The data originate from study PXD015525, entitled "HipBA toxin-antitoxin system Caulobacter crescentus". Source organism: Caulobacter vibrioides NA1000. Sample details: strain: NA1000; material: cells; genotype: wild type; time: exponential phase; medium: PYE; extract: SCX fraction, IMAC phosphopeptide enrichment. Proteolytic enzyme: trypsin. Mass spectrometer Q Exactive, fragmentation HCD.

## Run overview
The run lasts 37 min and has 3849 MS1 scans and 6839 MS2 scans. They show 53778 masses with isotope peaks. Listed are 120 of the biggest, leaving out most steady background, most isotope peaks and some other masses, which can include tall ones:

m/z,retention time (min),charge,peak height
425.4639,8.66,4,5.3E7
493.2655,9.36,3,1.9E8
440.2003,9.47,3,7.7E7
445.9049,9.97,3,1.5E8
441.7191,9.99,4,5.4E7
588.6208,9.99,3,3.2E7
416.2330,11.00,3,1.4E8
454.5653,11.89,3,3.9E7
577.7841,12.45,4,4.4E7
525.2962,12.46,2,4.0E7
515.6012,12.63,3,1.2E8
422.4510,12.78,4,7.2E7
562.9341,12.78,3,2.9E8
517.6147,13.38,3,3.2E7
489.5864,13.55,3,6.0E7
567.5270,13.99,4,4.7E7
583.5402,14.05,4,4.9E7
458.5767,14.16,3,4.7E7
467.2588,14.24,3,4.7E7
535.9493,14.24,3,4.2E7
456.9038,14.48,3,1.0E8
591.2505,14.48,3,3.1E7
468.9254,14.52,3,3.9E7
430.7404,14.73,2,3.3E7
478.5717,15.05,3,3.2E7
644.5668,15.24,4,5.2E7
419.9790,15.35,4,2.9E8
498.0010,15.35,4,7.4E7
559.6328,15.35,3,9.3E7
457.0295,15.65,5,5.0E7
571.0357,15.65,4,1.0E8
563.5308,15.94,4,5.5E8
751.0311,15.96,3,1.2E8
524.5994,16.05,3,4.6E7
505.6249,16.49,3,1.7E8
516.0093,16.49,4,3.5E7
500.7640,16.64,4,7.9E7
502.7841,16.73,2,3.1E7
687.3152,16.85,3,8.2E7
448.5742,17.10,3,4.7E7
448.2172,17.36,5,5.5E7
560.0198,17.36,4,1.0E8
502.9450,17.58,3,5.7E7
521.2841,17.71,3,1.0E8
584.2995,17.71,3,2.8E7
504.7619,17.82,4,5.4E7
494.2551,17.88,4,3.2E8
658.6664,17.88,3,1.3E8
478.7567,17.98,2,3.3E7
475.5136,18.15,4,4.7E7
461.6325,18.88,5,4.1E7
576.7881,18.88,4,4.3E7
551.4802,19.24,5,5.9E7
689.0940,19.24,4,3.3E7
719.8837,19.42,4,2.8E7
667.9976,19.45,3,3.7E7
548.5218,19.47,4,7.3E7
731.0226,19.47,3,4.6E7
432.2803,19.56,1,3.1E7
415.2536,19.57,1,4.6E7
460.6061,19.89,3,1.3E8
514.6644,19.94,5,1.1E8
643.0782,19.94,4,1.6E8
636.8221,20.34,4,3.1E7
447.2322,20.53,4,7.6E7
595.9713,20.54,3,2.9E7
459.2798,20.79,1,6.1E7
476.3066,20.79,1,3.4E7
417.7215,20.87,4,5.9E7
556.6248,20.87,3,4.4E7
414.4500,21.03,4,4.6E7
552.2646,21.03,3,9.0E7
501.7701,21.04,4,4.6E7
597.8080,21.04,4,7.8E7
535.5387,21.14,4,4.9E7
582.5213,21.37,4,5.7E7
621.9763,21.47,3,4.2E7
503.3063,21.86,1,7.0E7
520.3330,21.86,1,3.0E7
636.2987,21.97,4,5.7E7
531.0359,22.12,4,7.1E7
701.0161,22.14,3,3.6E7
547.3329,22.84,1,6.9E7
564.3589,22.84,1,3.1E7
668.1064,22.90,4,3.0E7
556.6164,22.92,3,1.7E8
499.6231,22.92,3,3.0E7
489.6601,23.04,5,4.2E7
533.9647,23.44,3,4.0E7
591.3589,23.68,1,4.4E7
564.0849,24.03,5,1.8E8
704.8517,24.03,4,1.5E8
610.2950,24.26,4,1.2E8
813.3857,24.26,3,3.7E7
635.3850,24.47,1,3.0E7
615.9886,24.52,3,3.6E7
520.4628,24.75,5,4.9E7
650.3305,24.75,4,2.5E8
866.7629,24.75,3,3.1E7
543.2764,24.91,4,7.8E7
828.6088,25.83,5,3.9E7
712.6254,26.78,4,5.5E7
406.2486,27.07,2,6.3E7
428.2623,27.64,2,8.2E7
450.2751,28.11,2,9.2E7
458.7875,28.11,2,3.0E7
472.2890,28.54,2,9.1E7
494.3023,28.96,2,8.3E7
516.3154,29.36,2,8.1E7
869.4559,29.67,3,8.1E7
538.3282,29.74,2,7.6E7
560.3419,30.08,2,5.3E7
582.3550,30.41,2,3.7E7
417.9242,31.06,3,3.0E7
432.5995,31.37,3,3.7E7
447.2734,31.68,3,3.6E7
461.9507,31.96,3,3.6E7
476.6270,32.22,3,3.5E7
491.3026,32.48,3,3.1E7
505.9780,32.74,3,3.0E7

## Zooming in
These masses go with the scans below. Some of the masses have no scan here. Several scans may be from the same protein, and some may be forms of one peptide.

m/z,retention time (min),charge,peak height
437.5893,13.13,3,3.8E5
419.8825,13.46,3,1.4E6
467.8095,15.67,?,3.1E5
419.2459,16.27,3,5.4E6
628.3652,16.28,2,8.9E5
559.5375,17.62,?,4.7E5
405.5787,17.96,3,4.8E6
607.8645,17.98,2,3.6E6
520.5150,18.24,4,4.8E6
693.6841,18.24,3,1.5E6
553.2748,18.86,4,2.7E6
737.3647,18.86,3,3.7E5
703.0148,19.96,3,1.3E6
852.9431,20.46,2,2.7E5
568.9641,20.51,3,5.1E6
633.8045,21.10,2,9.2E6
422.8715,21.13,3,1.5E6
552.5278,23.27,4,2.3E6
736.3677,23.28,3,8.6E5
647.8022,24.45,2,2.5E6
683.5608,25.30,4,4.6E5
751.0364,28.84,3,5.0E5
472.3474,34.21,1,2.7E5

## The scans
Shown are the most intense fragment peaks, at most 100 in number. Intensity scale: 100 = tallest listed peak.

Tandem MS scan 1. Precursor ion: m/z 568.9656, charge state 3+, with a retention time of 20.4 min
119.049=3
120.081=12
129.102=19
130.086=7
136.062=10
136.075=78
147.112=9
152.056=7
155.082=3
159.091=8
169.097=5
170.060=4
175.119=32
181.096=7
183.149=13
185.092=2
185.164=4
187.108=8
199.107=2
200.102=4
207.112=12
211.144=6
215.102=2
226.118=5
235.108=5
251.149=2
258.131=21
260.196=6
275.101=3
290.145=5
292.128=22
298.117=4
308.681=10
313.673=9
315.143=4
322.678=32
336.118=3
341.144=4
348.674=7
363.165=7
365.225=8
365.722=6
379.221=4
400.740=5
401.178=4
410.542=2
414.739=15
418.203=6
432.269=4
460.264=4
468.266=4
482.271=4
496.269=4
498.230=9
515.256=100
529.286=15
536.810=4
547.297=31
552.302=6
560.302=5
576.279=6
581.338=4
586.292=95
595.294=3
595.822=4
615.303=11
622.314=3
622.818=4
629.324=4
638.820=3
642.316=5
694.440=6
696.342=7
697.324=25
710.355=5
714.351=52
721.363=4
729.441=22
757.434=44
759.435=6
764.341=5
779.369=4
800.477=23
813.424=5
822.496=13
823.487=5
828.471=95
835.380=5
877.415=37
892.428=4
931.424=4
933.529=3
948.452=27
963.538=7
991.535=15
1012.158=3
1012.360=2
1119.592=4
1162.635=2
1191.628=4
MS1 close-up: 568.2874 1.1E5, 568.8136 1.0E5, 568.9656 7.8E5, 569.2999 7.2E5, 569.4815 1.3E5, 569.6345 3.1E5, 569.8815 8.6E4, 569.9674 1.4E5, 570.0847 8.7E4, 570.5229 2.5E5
Proposed sequence: GRFVSPIAYQAPQDR
Posterior probability: 99%
Alternatives: none
From: SCO1/SenC family protein (CCNA_03618, A0A0H3CC20)
What each peak is:
m/z 175.12: y1 +R
m/z 290.15: y2 +D
m/z 418.20: y3 +Q
m/z 515.26: y4 +P
m/z 258.13: y4++
m/z 586.29: y5 +A
m/z 714.35: y6 +Q
m/z 877.42: y7 +Y
m/z 948.45: y8 +A
m/z 460.26: b4
m/z 547.30: b5 +S
m/z 322.68: b6++ +P
m/z 757.43: b7 +I
m/z 379.22: b7++
m/z 828.47: b8 +A
m/z 414.74: b8++
m/z 991.54: b9 +Y
m/z 496.27: b9++
m/z 1119.59: b10 +Q
m/z 560.30: b10++
m/z 595.82: b11++ +A
m/z 401.18: y3-NH3
m/z 498.23: y4-NH3
m/z 696.34: y6-H2O
m/z 697.32: y6-NH3
m/z 348.67: y6-H2O++
m/z 931.42: y8-NH3
m/z 529.29: b5-H2O
m/z 313.67: b6-H2O++
m/z 432.27: a4
m/z 729.44: a7
m/z 800.48: a8
m/z 963.54: a9
m/z 169.10: AP internal
m/z 183.15: PI-CO internal
m/z 185.09: SP internal
m/z 187.11: VS internal
m/z 200.10: QA internal
m/z 207.11: AY-CO internal
m/z 211.14: PI internal
m/z 226.12: PQ internal
m/z 235.11: AY internal
m/z 292.13: YQ internal
m/z 341.14: PQD internal
m/z 363.17: AYQ internal
m/z 120.08: F immonium
m/z 136.08: Y immonium

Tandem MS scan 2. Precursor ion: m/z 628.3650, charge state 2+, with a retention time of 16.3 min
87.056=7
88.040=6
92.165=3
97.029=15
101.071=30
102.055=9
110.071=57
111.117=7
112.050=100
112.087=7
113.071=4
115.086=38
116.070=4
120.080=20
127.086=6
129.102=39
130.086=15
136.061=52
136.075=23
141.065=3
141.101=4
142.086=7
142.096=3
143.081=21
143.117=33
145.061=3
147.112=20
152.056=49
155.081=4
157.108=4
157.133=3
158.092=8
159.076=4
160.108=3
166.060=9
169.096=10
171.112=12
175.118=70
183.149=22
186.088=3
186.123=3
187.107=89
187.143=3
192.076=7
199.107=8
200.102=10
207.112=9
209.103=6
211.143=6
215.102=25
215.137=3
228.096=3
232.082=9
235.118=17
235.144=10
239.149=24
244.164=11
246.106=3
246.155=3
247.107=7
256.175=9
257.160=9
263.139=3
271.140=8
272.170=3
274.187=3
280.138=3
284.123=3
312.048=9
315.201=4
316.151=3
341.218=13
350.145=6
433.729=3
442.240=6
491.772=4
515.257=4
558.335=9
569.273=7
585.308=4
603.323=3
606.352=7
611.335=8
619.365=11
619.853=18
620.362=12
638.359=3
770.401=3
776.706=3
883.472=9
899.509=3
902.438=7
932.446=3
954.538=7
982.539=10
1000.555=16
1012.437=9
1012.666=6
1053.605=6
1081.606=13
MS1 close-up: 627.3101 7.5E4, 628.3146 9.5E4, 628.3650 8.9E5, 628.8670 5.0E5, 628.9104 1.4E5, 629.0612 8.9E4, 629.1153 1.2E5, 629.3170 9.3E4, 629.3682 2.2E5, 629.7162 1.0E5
Proposed sequence: VRTNNLANVVR
Posterior probability: 99%
Alternatives: none
From: M16 family peptidase (CCNA_02661, A0A0H3CB39)
What each peak is:
m/z 175.12: y1 +R
m/z 274.19: y2 +V
m/z 558.34: y5 +ANV
m/z 899.51: y8 +NNL
m/z 1000.56: y9 +T
m/z 256.18: b2 +VR
m/z 585.31: b5 +TNN
m/z 883.47: b8 +LAN
m/z 442.24: b8++
m/z 982.54: b9 +V
m/z 491.77: b9++
m/z 1081.61: b10 +V
m/z 157.11: y1-H2O
m/z 158.09: y1-NH3
m/z 257.16: y2-NH3
m/z 239.15: b2-NH3
m/z 433.73: b8-NH3++
m/z 619.85: precursor-NH3++
m/z 87.06: N immonium
m/z 112.09: R-NH3 immonium

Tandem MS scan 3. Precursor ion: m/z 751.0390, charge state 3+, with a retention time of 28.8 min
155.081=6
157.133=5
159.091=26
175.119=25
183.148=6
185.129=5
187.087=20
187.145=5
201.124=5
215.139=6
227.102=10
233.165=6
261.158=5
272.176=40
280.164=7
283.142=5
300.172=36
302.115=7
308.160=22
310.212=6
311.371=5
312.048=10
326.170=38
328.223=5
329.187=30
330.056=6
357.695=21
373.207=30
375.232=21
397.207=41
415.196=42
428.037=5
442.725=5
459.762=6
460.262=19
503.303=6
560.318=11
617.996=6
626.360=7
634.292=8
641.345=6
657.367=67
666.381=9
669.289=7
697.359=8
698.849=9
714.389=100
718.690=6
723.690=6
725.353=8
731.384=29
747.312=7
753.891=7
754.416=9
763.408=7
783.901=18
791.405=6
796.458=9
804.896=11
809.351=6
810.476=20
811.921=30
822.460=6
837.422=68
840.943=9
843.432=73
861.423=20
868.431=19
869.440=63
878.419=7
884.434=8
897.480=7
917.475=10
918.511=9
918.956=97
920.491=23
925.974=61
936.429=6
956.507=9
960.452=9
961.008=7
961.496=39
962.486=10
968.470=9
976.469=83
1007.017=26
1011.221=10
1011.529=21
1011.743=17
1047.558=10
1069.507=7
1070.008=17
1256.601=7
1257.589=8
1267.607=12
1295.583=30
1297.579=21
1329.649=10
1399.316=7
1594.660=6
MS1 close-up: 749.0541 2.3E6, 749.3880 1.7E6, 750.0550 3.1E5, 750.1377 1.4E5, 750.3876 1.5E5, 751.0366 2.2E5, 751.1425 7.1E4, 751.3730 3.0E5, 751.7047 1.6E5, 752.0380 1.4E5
Proposed sequence: LWDYPDRMAFLEGPGQSIR
Posterior probability: 99%
Alternatives: none
From: Gluconate 2-dehydrogenase (CCNA_02230, A0A0H3C9W1)
What each peak is:
m/z 175.12: y1 +R
m/z 375.23: y3 +SI
m/z 560.32: y5 +GQ
m/z 657.37: y6 +P
m/z 329.19: y6++
m/z 714.39: y7 +G
m/z 357.70: y7++
m/z 843.43: y8 +E
m/z 956.51: y9 +L
m/z 731.38: y13++
m/z 837.42: y15++ +PD
m/z 918.96: y16++ +Y
m/z 976.47: y17++ +D
m/z 1069.51: y18++ +W
m/z 300.17: b2 +LW
m/z 415.20: b3 +D
m/z 1295.58: b10
m/z 697.36: y7-NH3
m/z 272.18: a2
m/z 155.08: GP internal
m/z 201.12: SI internal
m/z 233.17: FL-CO internal
m/z 261.16: FL internal
m/z 302.12: WD internal
m/z 397.21: LEGP internal
m/z 159.09: W immonium
m/z 1070.01: y18++ 13C

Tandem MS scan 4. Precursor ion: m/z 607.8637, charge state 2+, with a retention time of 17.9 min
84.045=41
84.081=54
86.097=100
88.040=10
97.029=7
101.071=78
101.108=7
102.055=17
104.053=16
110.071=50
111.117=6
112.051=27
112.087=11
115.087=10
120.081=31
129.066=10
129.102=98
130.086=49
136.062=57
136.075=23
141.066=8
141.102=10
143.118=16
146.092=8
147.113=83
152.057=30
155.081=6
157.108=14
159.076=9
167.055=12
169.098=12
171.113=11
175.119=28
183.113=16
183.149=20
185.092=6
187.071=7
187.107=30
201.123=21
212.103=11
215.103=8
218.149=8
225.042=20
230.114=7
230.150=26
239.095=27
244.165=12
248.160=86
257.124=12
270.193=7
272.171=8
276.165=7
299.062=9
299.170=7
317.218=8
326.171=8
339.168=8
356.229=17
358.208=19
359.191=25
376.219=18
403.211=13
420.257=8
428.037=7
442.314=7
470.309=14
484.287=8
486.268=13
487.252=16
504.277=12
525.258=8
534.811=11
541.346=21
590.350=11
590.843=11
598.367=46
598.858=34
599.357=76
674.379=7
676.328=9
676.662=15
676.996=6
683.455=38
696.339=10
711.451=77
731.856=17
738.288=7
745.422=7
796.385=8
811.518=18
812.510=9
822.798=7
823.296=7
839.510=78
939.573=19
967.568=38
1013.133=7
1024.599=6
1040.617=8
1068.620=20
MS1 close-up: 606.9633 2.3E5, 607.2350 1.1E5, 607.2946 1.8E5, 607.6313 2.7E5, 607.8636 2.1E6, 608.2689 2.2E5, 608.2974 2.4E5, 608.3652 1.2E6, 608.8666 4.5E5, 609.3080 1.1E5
Proposed sequence: RLSIAGIQQTK
Posterior probability: 99%
Alternatives: none
From: M16 family peptidase (CCNA_02661, A0A0H3CB39)
What each peak is:
m/z 147.11: y1 +K
m/z 248.16: y2 +T
m/z 376.22: y3 +Q
m/z 504.28: y4 +Q
m/z 674.38: y6 +GI
m/z 745.42: y7 +A
m/z 270.19: b2 +RL
m/z 470.31: b4 +SI
m/z 541.35: b5 +A
m/z 598.37: b6 +G
m/z 711.45: b7 +I
m/z 356.23: b7++
m/z 839.51: b8 +Q
m/z 420.26: b8++
m/z 967.57: b9 +Q
m/z 484.29: b9++
m/z 1068.62: b10 +T
m/z 534.81: b10++
m/z 129.10: y1-H2O
m/z 130.09: y1-NH3
m/z 230.15: y2-H2O
m/z 358.21: y3-H2O
m/z 359.19: y3-NH3
m/z 486.27: y4-H2O
m/z 487.25: y4-NH3
m/z 1040.62: y10-H2O
m/z 442.31: a4
m/z 683.46: a7
m/z 811.52: a8
m/z 939.57: a9
m/z 598.86: precursor-H2O++
m/z 599.36: precursor-NH3++
m/z 129.07: AG internal
m/z 143.12: GI-CO internal
m/z 171.11: GI internal
m/z 183.11: LS-H2O internal
m/z 201.12: LS internal
m/z 212.10: QT-H2O internal
m/z 230.11: QT internal
m/z 257.12: QQ internal
m/z 299.17: GIQ internal
m/z 84.05: Q-NH3 immonium
m/z 84.08: K-NH3 immonium
m/z 86.10: L/I immonium
m/z 101.07: Q immonium
m/z 101.11: K immonium
m/z 112.09: R-NH3 immonium

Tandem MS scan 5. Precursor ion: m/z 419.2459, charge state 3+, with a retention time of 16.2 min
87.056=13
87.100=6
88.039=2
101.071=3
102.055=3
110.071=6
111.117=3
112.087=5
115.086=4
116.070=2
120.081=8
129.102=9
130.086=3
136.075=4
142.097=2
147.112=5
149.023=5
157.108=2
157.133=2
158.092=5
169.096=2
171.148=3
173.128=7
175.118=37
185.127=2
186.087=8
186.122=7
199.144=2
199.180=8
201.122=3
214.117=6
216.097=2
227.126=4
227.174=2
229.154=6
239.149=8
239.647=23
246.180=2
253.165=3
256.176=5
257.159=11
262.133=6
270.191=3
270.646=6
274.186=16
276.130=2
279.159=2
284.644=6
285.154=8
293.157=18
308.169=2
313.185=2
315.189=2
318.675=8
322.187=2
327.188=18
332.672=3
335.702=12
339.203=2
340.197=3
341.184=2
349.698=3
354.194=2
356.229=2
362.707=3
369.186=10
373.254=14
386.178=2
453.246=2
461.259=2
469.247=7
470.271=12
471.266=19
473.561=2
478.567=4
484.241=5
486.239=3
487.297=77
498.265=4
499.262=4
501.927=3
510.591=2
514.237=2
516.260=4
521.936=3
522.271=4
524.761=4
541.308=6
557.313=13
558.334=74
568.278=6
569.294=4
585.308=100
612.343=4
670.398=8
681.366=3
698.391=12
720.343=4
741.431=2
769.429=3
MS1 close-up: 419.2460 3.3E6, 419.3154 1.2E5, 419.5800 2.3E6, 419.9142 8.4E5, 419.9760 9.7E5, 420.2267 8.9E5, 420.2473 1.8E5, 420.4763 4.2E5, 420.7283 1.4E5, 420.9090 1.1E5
Same neutral mass as scan 2, in a different charge state and at about the same time. Shared peaks include scan 2's b2, b5, y1, y2 and y5.
Proposed sequence: VRTNNLANVVR
Posterior probability: 99%
Alternatives: none
From: M16 family peptidase (CCNA_02661, A0A0H3CB39)
What each peak is:
m/z 175.12: y1 +R
m/z 274.19: y2 +V
m/z 373.25: y3 +V
m/z 487.30: y4 +N
m/z 558.33: y5 +A
m/z 256.18: b2 +VR
m/z 471.27: b4 +TN
m/z 585.31: b5 +N
m/z 293.16: b5++
m/z 698.39: b6 +L
m/z 349.70: b6++
m/z 769.43: b7 +A
m/z 541.31: b10++ +NVV
m/z 157.11: y1-H2O
m/z 158.09: y1-NH3
m/z 257.16: y2-NH3
m/z 356.23: y3-NH3
m/z 470.27: y4-NH3
m/z 239.15: b2-NH3
m/z 120.08: b2-NH3++
m/z 340.20: b3-NH3
m/z 568.28: b5-NH3
m/z 284.64: b5-NH3++
m/z 681.37: b6-NH3
m/z 341.18: b6-NH3++
m/z 557.31: a5
m/z 670.40: a6
m/z 741.43: a7
m/z 157.13: LA-CO internal
m/z 171.15: VV-CO internal
m/z 185.13: LA internal
m/z 186.09: AN internal
m/z 186.12: NV-CO internal
m/z 199.14: VV internal
m/z 214.12: NV internal
m/z 216.10: TN internal
m/z 285.15: ANV internal
m/z 313.19: NVV internal
m/z 486.24: RTNN internal
m/z 87.06: N immonium
m/z 112.09: R-NH3 immonium

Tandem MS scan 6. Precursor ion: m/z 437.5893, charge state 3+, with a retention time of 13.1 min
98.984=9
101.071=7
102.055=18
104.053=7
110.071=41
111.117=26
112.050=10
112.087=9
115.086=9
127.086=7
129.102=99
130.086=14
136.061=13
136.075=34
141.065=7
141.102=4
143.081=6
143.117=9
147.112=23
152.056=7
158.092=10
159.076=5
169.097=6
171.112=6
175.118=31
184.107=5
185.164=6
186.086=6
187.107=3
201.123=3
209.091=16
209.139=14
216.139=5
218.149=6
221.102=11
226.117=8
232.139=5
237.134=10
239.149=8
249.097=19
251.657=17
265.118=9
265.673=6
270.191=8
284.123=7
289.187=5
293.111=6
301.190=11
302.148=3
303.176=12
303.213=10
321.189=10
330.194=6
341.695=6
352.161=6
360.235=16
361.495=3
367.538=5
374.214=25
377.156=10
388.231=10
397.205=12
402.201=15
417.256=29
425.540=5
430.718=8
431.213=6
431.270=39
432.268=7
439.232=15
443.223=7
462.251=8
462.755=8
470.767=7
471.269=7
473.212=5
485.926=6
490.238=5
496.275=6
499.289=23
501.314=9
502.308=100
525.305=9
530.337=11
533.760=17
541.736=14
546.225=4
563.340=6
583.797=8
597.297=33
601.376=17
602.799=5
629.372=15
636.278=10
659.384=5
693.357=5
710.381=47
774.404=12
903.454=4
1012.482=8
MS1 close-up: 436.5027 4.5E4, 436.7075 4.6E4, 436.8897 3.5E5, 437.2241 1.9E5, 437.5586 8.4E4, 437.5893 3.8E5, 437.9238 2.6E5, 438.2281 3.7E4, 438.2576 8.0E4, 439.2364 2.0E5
Proposed sequence: NAKPADLVAAGRK
Posterior probability: 99%
Alternatives: none
From: M16 family peptidase (CCNA_02661, A0A0H3CB39)
What each peak is:
m/z 147.11: y1 +K
m/z 303.21: y2 +R
m/z 360.24: y3 +G
m/z 431.27: y4 +A
m/z 216.14: y4++
m/z 502.31: y5 +A
m/z 251.66: y5++
m/z 601.38: y6 +V
m/z 301.19: y6++
m/z 499.29: y10++
m/z 563.34: y11++ +K
m/z 186.09: b2 +NA
m/z 597.30: b6
m/z 710.38: b7 +L
m/z 129.10: y1-H2O
m/z 130.09: y1-NH3
m/z 693.36: b7-NH3
m/z 158.09: a2
m/z 284.12: PAD internal
m/z 397.21: PADL internal
m/z 496.28: PADLV internal
m/z 112.09: R-NH3 immonium
Likely also present: NKYEDEINKR/3 at m/z 436.89, with y1 175.12, y3 417.26, y4 530.34, y5 659.38, y6 774.40, y7 903.45

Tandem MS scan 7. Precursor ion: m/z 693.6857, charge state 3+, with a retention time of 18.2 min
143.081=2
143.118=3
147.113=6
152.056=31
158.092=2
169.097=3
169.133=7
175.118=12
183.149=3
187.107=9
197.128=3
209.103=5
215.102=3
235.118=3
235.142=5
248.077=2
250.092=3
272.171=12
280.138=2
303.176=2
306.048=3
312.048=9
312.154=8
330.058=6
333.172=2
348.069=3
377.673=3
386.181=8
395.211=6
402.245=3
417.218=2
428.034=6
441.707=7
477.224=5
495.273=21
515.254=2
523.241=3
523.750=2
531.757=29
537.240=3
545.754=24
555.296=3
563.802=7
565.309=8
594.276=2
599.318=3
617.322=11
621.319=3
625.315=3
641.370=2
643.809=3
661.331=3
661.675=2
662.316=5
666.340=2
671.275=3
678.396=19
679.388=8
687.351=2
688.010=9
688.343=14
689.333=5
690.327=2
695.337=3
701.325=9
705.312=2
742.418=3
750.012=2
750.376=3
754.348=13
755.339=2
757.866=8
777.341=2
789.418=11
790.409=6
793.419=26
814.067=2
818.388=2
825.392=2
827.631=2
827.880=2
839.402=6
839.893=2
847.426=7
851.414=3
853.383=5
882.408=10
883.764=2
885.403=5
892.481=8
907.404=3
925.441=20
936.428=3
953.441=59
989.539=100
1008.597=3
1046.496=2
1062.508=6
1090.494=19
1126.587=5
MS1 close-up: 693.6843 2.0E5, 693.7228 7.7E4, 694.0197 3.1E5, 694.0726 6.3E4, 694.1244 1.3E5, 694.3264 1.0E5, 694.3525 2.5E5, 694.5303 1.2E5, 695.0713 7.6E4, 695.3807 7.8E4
Proposed sequence: NDRPAAEQAHPVDLYVGAR
Posterior probability: 99%
Alternatives: none
From: Xre-family transcriptional regulator (CCNA_02415, A0A0H3C9Q5)
What each peak is:
m/z 175.12: y1 +R
m/z 303.18: y3 +GA
m/z 402.25: y4 +V
m/z 565.31: y5 +Y
m/z 678.40: y6 +L
m/z 793.42: y7 +D
m/z 892.48: y8 +V
m/z 989.54: y9 +P
m/z 495.27: y9++
m/z 1126.59: y10 +H
m/z 563.80: y10++
m/z 599.32: y11++ +A
m/z 847.43: y16++
m/z 617.32: y17+++ +R
m/z 386.18: b3 +NDR
m/z 625.32: b6 +PAA
m/z 754.35: b7 +E
m/z 377.67: b7++
m/z 882.41: b8 +Q
m/z 441.71: b8++
m/z 953.44: b9 +A
m/z 477.22: b9++
m/z 1090.49: b10 +H
m/z 545.75: b10++
m/z 594.28: b11++ +P
m/z 643.81: b12++ +V
m/z 701.33: b13++ +D
m/z 757.87: b14++ +L
m/z 839.40: b15++ +Y
m/z 158.09: y1-NH3
m/z 555.30: y10-NH3++
m/z 790.41: y15-NH3++
m/z 537.24: b5-NH3
m/z 936.43: b9-NH3
m/z 925.44: a9
m/z 1062.51: a10
m/z 688.01: precursor-NH3+++
m/z 143.08: AA internal
m/z 169.10: PA internal
m/z 169.13: PV-CO internal
m/z 187.11: VD-CO internal
m/z 197.13: PV internal
m/z 209.10: AH internal
m/z 215.10: VD internal
m/z 235.12: HP internal
m/z 312.15: PVD internal
m/z 688.34: precursor-NH3+++ 13C

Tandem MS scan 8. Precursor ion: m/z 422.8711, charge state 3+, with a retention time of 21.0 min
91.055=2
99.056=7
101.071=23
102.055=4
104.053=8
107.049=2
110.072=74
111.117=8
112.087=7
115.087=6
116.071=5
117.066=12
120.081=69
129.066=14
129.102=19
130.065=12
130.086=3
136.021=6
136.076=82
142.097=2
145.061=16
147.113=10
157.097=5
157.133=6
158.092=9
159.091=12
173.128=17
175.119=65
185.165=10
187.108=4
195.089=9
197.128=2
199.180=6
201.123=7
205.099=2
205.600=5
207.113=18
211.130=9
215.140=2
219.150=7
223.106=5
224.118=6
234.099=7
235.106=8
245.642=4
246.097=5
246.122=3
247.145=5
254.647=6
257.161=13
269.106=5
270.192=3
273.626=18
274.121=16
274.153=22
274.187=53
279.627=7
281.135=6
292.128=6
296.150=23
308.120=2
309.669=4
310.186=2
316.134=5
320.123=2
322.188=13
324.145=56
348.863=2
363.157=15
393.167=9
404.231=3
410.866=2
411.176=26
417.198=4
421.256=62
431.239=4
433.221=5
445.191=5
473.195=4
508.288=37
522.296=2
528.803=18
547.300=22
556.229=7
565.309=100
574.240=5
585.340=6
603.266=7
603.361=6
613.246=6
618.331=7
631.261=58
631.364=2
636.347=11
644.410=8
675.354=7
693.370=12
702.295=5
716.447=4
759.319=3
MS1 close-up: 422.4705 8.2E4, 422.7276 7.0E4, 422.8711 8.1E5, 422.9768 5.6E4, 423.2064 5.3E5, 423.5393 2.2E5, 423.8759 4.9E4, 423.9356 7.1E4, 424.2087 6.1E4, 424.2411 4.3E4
Proposed sequence: HWSYGAGSFVR
Posterior probability: 99%
Alternatives: none
From: M16 family peptidase (CCNA_02661, A0A0H3CB39)
What each peak is:
m/z 175.12: y1 +R
m/z 274.19: y2 +V
m/z 421.26: y3 +F
m/z 211.13: y3++
m/z 508.29: y4 +S
m/z 254.65: y4++
m/z 565.31: y5 +G
m/z 636.35: y6 +A
m/z 693.37: y7 +G
m/z 324.15: b2 +HW
m/z 411.18: b3 +S
m/z 574.24: b4 +Y
m/z 631.26: b5 +G
m/z 316.13: b5++
m/z 702.30: b6 +A
m/z 759.32: b7 +G
m/z 158.09: y1-NH3
m/z 257.16: y2-NH3
m/z 404.23: y3-NH3
m/z 245.64: y4-H2O++
m/z 547.30: y5-H2O
m/z 274.15: y5-H2O++
m/z 618.33: y6-H2O
m/z 309.67: y6-H2O++
m/z 675.35: y7-H2O
m/z 393.17: b3-H2O
m/z 556.23: b4-H2O
m/z 613.25: b5-H2O
m/z 296.15: a2
m/z 603.27: a5
m/z 417.20: precursor-NH3+++
m/z 101.07: GA-CO internal
m/z 117.07: GS-CO internal
m/z 129.07: GA internal
m/z 145.06: GS internal
m/z 207.11: SF-CO internal
m/z 219.15: FV-CO internal
m/z 235.11: SF internal
m/z 246.12: WS-CO internal
m/z 247.15: FV internal
m/z 274.12: WS internal
m/z 292.13: YGA internal
m/z 110.07: H immonium
m/z 112.09: R-NH3 immonium
m/z 120.08: F immonium
m/z 136.08: Y immonium
m/z 159.09: W immonium

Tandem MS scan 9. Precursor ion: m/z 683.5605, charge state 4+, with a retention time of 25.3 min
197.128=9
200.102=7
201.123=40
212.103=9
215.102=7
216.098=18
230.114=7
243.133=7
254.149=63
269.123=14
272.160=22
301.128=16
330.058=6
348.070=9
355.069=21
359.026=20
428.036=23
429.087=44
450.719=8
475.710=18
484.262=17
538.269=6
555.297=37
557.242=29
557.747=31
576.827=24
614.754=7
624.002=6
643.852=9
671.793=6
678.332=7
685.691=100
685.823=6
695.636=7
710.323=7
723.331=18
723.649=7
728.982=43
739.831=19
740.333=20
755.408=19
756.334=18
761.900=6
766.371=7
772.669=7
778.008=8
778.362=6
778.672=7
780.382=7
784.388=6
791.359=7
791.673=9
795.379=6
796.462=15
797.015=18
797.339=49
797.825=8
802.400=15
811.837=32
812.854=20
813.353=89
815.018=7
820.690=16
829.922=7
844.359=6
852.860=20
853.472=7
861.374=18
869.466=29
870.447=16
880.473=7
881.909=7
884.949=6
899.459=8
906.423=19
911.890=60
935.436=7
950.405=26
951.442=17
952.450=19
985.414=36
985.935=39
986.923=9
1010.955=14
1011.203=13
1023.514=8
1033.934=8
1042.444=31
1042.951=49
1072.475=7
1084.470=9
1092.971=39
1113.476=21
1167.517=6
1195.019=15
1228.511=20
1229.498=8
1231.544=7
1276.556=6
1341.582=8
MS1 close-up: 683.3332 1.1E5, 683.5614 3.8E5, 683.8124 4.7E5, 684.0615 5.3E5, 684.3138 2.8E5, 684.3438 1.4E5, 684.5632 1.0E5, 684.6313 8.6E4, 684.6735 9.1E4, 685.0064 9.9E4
Proposed sequence: LSAAGFTNFTQDHLDYHGSMEAYR
Posterior probability: 99%
Alternatives: none
From: UDP-N-acetylmuramoyl-L-alanyl-D-glutamate--2,6-diaminopimelate ligase (murE, Q9A595)
What each peak is:
m/z 538.27: y4
m/z 756.33: y6 +SM
m/z 813.35: y7 +G
m/z 950.41: y8 +H
m/z 475.71: y8++
m/z 1113.48: y9 +Y
m/z 557.24: y9++
m/z 1228.51: y10 +D
m/z 614.75: y10++
m/z 1341.58: y11 +L
m/z 739.83: y12++ +H
m/z 797.34: y13++ +D
m/z 861.37: y14++ +Q
m/z 911.89: y15++ +T
m/z 985.41: y16++ +F
m/z 1042.44: y17++ +N
m/z 1092.97: y18++ +T
m/z 728.98: y18+++
m/z 778.01: y19+++ +F
m/z 1195.02: y20++ +G
m/z 797.02: y20+++
m/z 820.69: y21+++ +A
m/z 844.36: y22+++ +A
m/z 201.12: b2 +LS
m/z 272.16: b3 +A
m/z 852.86: y14-NH3++
m/z 1033.93: y17-NH3++
m/z 1084.47: y18-NH3++
m/z 254.15: b3-H2O
m/z 200.10: AAG internal
m/z 212.10: TQ-H2O internal
m/z 216.10: TN internal
m/z 230.11: TQ internal
m/z 301.13: YH internal
m/z 557.75: y9++ 13C
m/z 740.33: y12++ 13C
m/z 1042.95: y17++ 13C

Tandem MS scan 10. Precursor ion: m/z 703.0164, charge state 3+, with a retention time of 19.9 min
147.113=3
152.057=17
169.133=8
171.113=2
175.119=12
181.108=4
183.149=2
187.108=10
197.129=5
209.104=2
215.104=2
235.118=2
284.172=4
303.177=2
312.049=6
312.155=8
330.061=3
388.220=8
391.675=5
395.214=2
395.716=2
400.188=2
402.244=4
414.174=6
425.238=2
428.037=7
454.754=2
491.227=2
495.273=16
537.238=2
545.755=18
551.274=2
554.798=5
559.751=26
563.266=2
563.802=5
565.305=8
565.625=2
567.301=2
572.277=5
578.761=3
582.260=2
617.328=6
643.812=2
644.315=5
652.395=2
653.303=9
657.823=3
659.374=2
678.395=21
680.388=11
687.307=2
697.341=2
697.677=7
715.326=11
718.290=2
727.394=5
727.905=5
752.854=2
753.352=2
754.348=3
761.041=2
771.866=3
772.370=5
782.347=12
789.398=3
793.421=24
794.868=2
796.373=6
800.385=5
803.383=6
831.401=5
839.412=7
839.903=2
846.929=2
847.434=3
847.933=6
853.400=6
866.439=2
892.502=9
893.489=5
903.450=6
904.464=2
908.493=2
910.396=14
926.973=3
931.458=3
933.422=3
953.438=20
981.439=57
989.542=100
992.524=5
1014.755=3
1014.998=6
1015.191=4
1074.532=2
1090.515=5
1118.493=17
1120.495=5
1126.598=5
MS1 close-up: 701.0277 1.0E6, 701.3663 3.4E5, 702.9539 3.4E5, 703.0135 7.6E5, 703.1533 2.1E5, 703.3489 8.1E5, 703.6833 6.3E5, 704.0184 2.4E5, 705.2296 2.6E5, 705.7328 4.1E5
Compared with scan 7, the neutral mass is about 27.99 Da heavier. Recurring here: scan 7's y7, y8, y9, y9++, y10, y10++, y16++ and y17+++. Shifted by that mass, divided by the ion's charge: that scan's b3 to 414.17, b6 to 653.30, b7 to 782.35, b7++ to 391.68, b8 to 910.40.
Proposed sequence: [Formyl]-NDRPAAEQAHPVDLYVGAR
Posterior probability: 80%
Alternatives: none
From: Xre-family transcriptional regulator (CCNA_02415, A0A0H3C9Q5), if the peptide is right
What each peak is:
m/z 175.12: y1 +R
m/z 303.18: y3 +GA
m/z 402.24: y4 +V
m/z 565.31: y5 +Y
m/z 678.40: y6 +L
m/z 793.42: y7 +D
m/z 892.50: y8 +V
m/z 989.54: y9 +P
m/z 495.27: y9++
m/z 1126.60: y10 +H
m/z 563.80: y10++
m/z 847.43: y16++
m/z 617.33: y17+++ +R
m/z 414.17: b3 +[Formyl]-NDR
m/z 582.26: b5 +PA
m/z 653.30: b6 +A
m/z 782.35: b7 +E
m/z 391.68: b7++
m/z 910.40: b8 +Q
m/z 981.44: b9 +A
m/z 491.23: b9++
m/z 1118.49: b10 +H
m/z 559.75: b10++
m/z 657.82: b12++ +PV
m/z 715.33: b13++ +D
m/z 771.87: b14++ +L
m/z 853.40: b15++ +Y
m/z 931.46: b17++ +VG
m/z 554.80: y10-H2O++
m/z 754.35: a7
m/z 953.44: a9
m/z 697.34: precursor-NH3+++
m/z 169.13: PV-CO internal
m/z 181.11: AH-CO internal
m/z 187.11: VD-CO internal
m/z 197.13: PV internal
m/z 209.10: AH internal
m/z 215.10: VD internal
m/z 235.12: HP internal
m/z 312.16: PVD internal
m/z 425.24: PVDL internal

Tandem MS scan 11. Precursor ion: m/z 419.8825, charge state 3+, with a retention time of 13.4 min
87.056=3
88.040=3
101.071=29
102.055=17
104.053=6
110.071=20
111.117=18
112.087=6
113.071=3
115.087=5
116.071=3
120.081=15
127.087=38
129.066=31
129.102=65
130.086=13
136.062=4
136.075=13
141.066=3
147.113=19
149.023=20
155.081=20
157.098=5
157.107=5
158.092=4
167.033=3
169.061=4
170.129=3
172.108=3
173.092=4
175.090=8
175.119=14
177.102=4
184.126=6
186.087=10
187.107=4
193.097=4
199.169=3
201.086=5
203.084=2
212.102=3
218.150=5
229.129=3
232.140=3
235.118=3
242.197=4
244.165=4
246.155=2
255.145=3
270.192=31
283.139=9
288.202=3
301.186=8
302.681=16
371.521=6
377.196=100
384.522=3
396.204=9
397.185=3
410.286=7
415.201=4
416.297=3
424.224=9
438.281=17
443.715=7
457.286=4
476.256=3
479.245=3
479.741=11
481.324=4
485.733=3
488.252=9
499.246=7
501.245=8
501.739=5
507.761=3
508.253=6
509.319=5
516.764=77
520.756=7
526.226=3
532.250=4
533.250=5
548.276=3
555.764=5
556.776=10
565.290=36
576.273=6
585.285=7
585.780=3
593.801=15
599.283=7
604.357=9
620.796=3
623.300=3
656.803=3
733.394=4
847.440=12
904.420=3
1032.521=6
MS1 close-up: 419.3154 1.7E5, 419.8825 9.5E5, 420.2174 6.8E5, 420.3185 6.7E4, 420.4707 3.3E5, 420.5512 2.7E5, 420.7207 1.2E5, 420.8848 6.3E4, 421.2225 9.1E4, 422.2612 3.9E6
Proposed sequence: AGPGQNEFRGPK
Posterior probability: 99%
Alternatives: none
From: DEAD-box ATP-dependent RNA helicase RhpA (CCNA_00878, A0A0H3C5T6)
What each peak is:
m/z 147.11: y1 +K
m/z 244.17: y2 +P
m/z 301.19: y3 +G
m/z 457.29: y4 +R
m/z 604.36: y5 +F
m/z 302.68: y5++
m/z 733.39: y6 +E
m/z 847.44: y7 +N
m/z 424.22: y7++
m/z 488.25: y8++ +Q
m/z 1032.52: y9 +G
m/z 516.76: y9++
m/z 565.29: y10++ +P
m/z 377.20: y10+++
m/z 593.80: y11++ +G
m/z 396.20: y11+++
m/z 129.07: b2 +AG
m/z 283.14: b4 +PG
m/z 129.10: y1-H2O
m/z 130.09: y1-NH3
m/z 479.25: y8-H2O++
m/z 479.74: y8-NH3++
m/z 507.76: y9-H2O++
m/z 508.25: y9-NH3++
m/z 556.78: y10-NH3++
m/z 585.29: y11-NH3++
m/z 101.07: a2
m/z 255.15: a4
m/z 212.10: GPG internal
m/z 397.19: PGQN internal
m/z 526.23: PGQNE internal
m/z 87.06: N immonium
m/z 102.06: E immonium
m/z 112.09: R-NH3 immonium
m/z 120.08: F immonium

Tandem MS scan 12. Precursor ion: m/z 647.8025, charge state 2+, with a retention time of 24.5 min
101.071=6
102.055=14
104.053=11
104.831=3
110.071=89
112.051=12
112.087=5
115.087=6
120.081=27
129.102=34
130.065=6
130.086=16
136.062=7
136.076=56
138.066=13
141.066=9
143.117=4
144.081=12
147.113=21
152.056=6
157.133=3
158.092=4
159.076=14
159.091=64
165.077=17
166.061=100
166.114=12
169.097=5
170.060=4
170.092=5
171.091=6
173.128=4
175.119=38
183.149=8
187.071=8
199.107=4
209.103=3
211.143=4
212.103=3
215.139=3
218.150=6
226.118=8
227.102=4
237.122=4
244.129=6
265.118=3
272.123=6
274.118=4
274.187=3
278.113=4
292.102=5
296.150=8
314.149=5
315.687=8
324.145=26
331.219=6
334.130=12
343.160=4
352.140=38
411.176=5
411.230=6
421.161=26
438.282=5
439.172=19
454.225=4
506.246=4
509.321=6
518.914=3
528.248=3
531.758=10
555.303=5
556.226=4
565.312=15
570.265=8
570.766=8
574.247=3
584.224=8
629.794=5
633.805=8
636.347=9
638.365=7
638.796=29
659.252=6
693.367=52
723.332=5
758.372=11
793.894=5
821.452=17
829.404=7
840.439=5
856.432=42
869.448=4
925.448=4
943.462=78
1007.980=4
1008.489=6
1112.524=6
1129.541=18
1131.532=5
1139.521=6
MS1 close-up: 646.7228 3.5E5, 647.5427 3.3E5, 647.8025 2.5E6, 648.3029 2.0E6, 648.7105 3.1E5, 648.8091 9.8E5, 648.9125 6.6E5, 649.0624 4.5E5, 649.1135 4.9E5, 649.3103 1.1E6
Relative to scan 8, this peptide measures about 28.00 Da heavier. The peaks in common include that scan's y1, y2, y5, y6 and y7. Shifted by that mass: scan 8's b2 to 352.14, b3 to 439.17, b5 to 659.25.
Proposed sequence: [Formyl]-HWSYGAGSFVR
Posterior probability: 90%
Alternatives: none
From: M16 family peptidase (CCNA_02661, A0A0H3CB39)
What each peak is:
m/z 175.12: y1 +R
m/z 274.19: y2 +V
m/z 565.31: y5 +GSF
m/z 636.35: y6 +A
m/z 693.37: y7 +G
m/z 856.43: y8 +Y
m/z 943.46: y9 +S
m/z 1129.54: y10 +W
m/z 166.06: b1 +[Formyl]-H
m/z 352.14: b2 +W
m/z 439.17: b3 +S
m/z 659.25: b5 +YG
m/z 158.09: y1-NH3
m/z 925.45: y9-H2O
m/z 1112.52: y10-NH3
m/z 334.13: b2-H2O
m/z 421.16: b3-H2O
m/z 584.22: b4-H2O
m/z 138.07: a1
m/z 324.15: a2
m/z 411.18: a3
m/z 638.80: precursor-H2O++
m/z 274.12: WS internal
m/z 110.07: H immonium
m/z 112.09: R-NH3 immonium
m/z 120.08: F immonium
m/z 136.08: Y immonium
m/z 159.09: W immonium

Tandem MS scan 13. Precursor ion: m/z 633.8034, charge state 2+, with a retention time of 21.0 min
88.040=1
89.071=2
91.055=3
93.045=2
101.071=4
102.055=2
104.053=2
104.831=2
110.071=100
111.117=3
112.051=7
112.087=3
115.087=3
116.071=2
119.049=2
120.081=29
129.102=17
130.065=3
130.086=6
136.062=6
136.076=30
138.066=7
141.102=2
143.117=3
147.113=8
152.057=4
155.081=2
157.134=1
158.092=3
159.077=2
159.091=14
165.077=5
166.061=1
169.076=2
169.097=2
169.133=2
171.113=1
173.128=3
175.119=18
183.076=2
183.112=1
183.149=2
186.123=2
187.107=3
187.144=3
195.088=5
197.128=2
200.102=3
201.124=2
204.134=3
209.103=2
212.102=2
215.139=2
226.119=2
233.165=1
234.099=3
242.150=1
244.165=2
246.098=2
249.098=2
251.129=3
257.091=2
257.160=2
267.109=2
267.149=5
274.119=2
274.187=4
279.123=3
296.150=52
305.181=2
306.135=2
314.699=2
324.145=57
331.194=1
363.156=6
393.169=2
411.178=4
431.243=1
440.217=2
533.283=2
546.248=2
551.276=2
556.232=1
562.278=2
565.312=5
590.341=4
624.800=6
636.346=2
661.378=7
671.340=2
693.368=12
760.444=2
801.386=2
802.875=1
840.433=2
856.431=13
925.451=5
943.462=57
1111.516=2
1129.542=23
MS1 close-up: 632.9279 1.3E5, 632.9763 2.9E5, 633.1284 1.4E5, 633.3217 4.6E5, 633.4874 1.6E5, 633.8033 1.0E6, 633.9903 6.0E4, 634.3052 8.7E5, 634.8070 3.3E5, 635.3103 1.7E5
The same neutral mass as scan 8, in a different charge state and at about the same time. Shared peaks include that scan's b2, b3, y1, y2, y5, y6 and y7.
Proposed sequence: HWSYGAGSFVR
Posterior probability: 99%
Alternatives: none
From: M16 family peptidase (CCNA_02661, A0A0H3CB39)
What each peak is:
m/z 175.12: y1 +R
m/z 274.19: y2 +V
m/z 565.31: y5 +GSF
m/z 636.35: y6 +A
m/z 693.37: y7 +G
m/z 856.43: y8 +Y
m/z 943.46: y9 +S
m/z 1129.54: y10 +W
m/z 324.15: b2 +HW
m/z 411.18: b3 +S
m/z 158.09: y1-NH3
m/z 257.16: y2-NH3
m/z 925.45: y9-H2O
m/z 306.14: b2-H2O
m/z 393.17: b3-H2O
m/z 556.23: b4-H2O
m/z 296.15: a2
m/z 624.80: precursor-H2O++
m/z 274.12: WS internal
m/z 110.07: H immonium
m/z 112.09: R-NH3 immonium
m/z 120.08: F immonium
m/z 136.08: Y immonium
m/z 159.09: W immonium

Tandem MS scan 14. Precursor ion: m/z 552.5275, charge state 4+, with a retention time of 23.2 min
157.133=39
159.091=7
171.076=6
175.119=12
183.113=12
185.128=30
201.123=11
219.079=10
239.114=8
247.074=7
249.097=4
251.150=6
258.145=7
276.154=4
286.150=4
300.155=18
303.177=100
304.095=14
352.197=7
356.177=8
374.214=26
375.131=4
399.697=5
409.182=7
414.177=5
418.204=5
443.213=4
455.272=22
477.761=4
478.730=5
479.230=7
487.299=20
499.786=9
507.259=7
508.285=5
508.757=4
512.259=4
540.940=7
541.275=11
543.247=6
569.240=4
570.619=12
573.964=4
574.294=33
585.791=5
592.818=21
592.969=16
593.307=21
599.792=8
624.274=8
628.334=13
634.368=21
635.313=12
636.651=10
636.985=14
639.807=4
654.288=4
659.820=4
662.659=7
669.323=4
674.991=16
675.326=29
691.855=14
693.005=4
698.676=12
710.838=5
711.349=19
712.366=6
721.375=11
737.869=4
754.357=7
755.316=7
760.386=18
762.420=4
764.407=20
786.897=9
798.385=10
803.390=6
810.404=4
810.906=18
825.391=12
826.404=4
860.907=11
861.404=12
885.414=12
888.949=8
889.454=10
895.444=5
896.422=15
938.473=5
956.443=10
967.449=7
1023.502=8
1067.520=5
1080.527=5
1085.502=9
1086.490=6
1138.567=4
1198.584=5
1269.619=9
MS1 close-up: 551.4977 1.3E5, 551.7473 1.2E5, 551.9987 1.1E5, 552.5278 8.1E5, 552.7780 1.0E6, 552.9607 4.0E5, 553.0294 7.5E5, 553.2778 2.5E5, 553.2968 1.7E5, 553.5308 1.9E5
Proposed sequence: LADMGVTHLALEASSHGVDQR
Posterior probability: 99%
Alternatives: none
From: UDP-N-acetylmuramoyl-L-alanyl-D-glutamate--2,6-diaminopimelate ligase (murE, Q9A595)
What each peak is:
m/z 175.12: y1 +R
m/z 303.18: y2 +Q
m/z 418.20: y3 +D
m/z 574.29: y5 +GV
m/z 711.35: y6 +H
m/z 356.18: y6++
m/z 798.39: y7 +S
m/z 399.70: y7++
m/z 885.41: y8 +S
m/z 443.21: y8++
m/z 956.44: y9 +A
m/z 478.73: y9++
m/z 1085.50: y10 +E
m/z 543.25: y10++
m/z 1198.58: y11 +L
m/z 599.79: y11++
m/z 1269.62: y12 +A
m/z 635.31: y12++
m/z 691.86: y13++ +L
m/z 760.39: y14++ +H
m/z 507.26: y14+++
m/z 810.91: y15++ +T
m/z 540.94: y15+++
m/z 573.96: y16+++ +V
m/z 888.95: y17++ +G
m/z 592.97: y17+++
m/z 636.65: y18+++ +M
m/z 674.99: y19+++ +D
m/z 698.68: y20+++ +A
m/z 185.13: b2 +LA
m/z 300.16: b3 +D
m/z 825.39: b8
m/z 938.47: b9 +L
m/z 895.44: b18++
m/z 286.15: y2-NH3
m/z 157.13: a2
m/z 183.11: VT-H2O internal
m/z 201.12: VT internal
m/z 219.08: DM-CO internal
m/z 239.11: TH internal
m/z 247.07: DM internal
m/z 251.15: HL internal
m/z 258.15: GVT internal
m/z 304.10: DMG internal
m/z 352.20: THL internal
m/z 375.13: ADMG internal
m/z 409.18: HGVD internal
m/z 541.28: y15+++ 13C
m/z 593.31: y17+++ 13C
m/z 636.99: y18+++ 13C
m/z 675.33: y19+++ 13C
m/z 889.45: y17++ 13C

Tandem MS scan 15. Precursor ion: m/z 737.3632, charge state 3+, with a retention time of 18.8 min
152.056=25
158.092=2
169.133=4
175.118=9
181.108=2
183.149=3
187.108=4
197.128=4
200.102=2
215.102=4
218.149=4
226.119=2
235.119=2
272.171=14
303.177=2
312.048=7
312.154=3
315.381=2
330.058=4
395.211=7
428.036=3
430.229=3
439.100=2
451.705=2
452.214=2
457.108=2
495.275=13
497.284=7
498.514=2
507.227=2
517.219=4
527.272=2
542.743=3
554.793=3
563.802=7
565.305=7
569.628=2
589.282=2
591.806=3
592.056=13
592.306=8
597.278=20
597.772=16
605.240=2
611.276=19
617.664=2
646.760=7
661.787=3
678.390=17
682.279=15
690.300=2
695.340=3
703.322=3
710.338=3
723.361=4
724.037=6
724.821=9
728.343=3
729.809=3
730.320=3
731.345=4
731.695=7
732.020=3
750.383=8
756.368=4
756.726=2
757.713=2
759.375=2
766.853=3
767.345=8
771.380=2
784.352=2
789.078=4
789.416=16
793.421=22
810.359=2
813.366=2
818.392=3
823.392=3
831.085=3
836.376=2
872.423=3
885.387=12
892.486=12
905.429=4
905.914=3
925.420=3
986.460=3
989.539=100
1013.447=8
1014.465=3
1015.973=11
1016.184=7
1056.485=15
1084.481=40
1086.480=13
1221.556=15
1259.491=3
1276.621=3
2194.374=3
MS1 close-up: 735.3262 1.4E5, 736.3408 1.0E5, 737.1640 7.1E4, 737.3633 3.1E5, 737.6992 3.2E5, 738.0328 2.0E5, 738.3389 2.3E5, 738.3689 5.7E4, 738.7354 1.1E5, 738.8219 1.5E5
Compared with scan 7, this peptide measures about 131.03 Da heavier. Recurring here: that scan's y3, y5, y6, y7, y8, y9, y9++ and y10++. Shifted by that mass, divided by the ion's charge: scan 7's b3 to 517.22 (b4 here), b7 to 885.39 (b8 here), b8 to 1013.45 (b9 here), b8++ to 507.23 (b9++ here), b9 to 1084.48 (b10 here).
Proposed sequence: MNDRPAAEQAHPVDLYVGAR
Posterior probability: 99%
Alternatives: none
From: Xre-family transcriptional regulator (CCNA_02415, A0A0H3C9Q5)
What each peak is:
m/z 175.12: y1 +R
m/z 303.18: y3 +GA
m/z 565.31: y5 +YV
m/z 678.39: y6 +L
m/z 793.42: y7 +D
m/z 892.49: y8 +V
m/z 989.54: y9 +P
m/z 495.28: y9++
m/z 563.80: y10++ +H
m/z 517.22: b4
m/z 885.39: b8
m/z 1013.45: b9 +Q
m/z 507.23: b9++
m/z 1084.48: b10 +A
m/z 542.74: b10++
m/z 1221.56: b11 +H
m/z 611.28: b11++
m/z 766.85: b14++ +PVD
m/z 823.39: b15++ +L
m/z 158.09: y1-NH3
m/z 554.79: y10-H2O++
m/z 1056.49: a10
m/z 731.70: precursor-NH3+++
m/z 169.13: PV-CO internal
m/z 187.11: VD-CO internal
m/z 197.13: PV internal
m/z 200.10: QA internal
m/z 215.10: VD internal
m/z 235.12: HP internal
m/z 312.15: PVD internal

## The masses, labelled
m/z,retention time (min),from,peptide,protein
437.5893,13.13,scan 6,NAKPADLVAAGRK,M16 family peptidase (A0A0H3CB39)
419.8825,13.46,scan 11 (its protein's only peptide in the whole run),AGPGQNEFRGPK,DEAD-box ATP-dependent RNA helicase RhpA (A0A0H3C5T6) (rests on one peptide)
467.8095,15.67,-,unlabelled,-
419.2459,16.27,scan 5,VRTNNLANVVR,M16 family peptidase (A0A0H3CB39)
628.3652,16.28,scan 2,VRTNNLANVVR,M16 family peptidase (A0A0H3CB39)
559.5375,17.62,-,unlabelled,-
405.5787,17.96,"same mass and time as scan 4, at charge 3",RLSIAGIQQTK,M16 family peptidase (A0A0H3CB39)
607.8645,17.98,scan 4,RLSIAGIQQTK,M16 family peptidase (A0A0H3CB39)
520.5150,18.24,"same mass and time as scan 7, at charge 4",NDRPAAEQAHPVDLYVGAR,Xre-family transcriptional regulator (A0A0H3C9Q5)
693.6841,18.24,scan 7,NDRPAAEQAHPVDLYVGAR,Xre-family transcriptional regulator (A0A0H3C9Q5)
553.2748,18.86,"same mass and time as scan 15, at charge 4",MNDRPAAEQAHPVDLYVGAR,Xre-family transcriptional regulator (A0A0H3C9Q5)
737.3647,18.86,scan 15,MNDRPAAEQAHPVDLYVGAR,Xre-family transcriptional regulator (A0A0H3C9Q5)
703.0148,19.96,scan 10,[Formyl]-NDRPAAEQAHPVDLYVGAR (uncertain),"Xre-family transcriptional regulator (A0A0H3C9Q5), if the peptide is right"
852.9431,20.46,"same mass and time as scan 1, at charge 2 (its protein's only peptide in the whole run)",GRFVSPIAYQAPQDR,SCO1/SenC family protein (A0A0H3CC20) (rests on one peptide)
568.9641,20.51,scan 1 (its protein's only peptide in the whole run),GRFVSPIAYQAPQDR,SCO1/SenC family protein (A0A0H3CC20) (rests on one peptide)
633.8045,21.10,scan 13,HWSYGAGSFVR,M16 family peptidase (A0A0H3CB39)
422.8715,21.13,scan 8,HWSYGAGSFVR,M16 family peptidase (A0A0H3CB39)
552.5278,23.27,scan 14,LADMGVTHLALEASSHGVDQR,murE
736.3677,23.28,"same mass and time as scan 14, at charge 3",LADMGVTHLALEASSHGVDQR,murE
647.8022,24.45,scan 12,[Formyl]-HWSYGAGSFVR,M16 family peptidase (A0A0H3CB39)
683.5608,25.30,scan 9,LSAAGFTNFTQDHLDYHGSMEAYR,murE
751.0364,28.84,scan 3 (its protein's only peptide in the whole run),LWDYPDRMAFLEGPGQSIR,Gluconate 2-dehydrogenase (A0A0H3C9W1) (rests on one peptide)
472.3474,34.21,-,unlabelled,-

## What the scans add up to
- Scans 2, 4, 5, 6, 8, 12 and 13: 4 peptides of M16 family peptidase (CCNA_02661, A0A0H3CB39). These scans cover residues 401-411, 448-460, 622-632 and 782-792 of its 935 residues.
- Scans 7 and 15: 2 peptides of Xre-family transcriptional regulator (CCNA_02415, A0A0H3C9Q5). These scans cover residues 1-20 of its 135 residues. Scan 10 may belong here too.
- Scans 9 and 14: 2 peptides of UDP-N-acetylmuramoyl-L-alanyl-D-glutamate--2,6-diaminopimelate ligase (murE, Q9A595). These scans cover residues 166-186 and 193-216 of its 486 residues.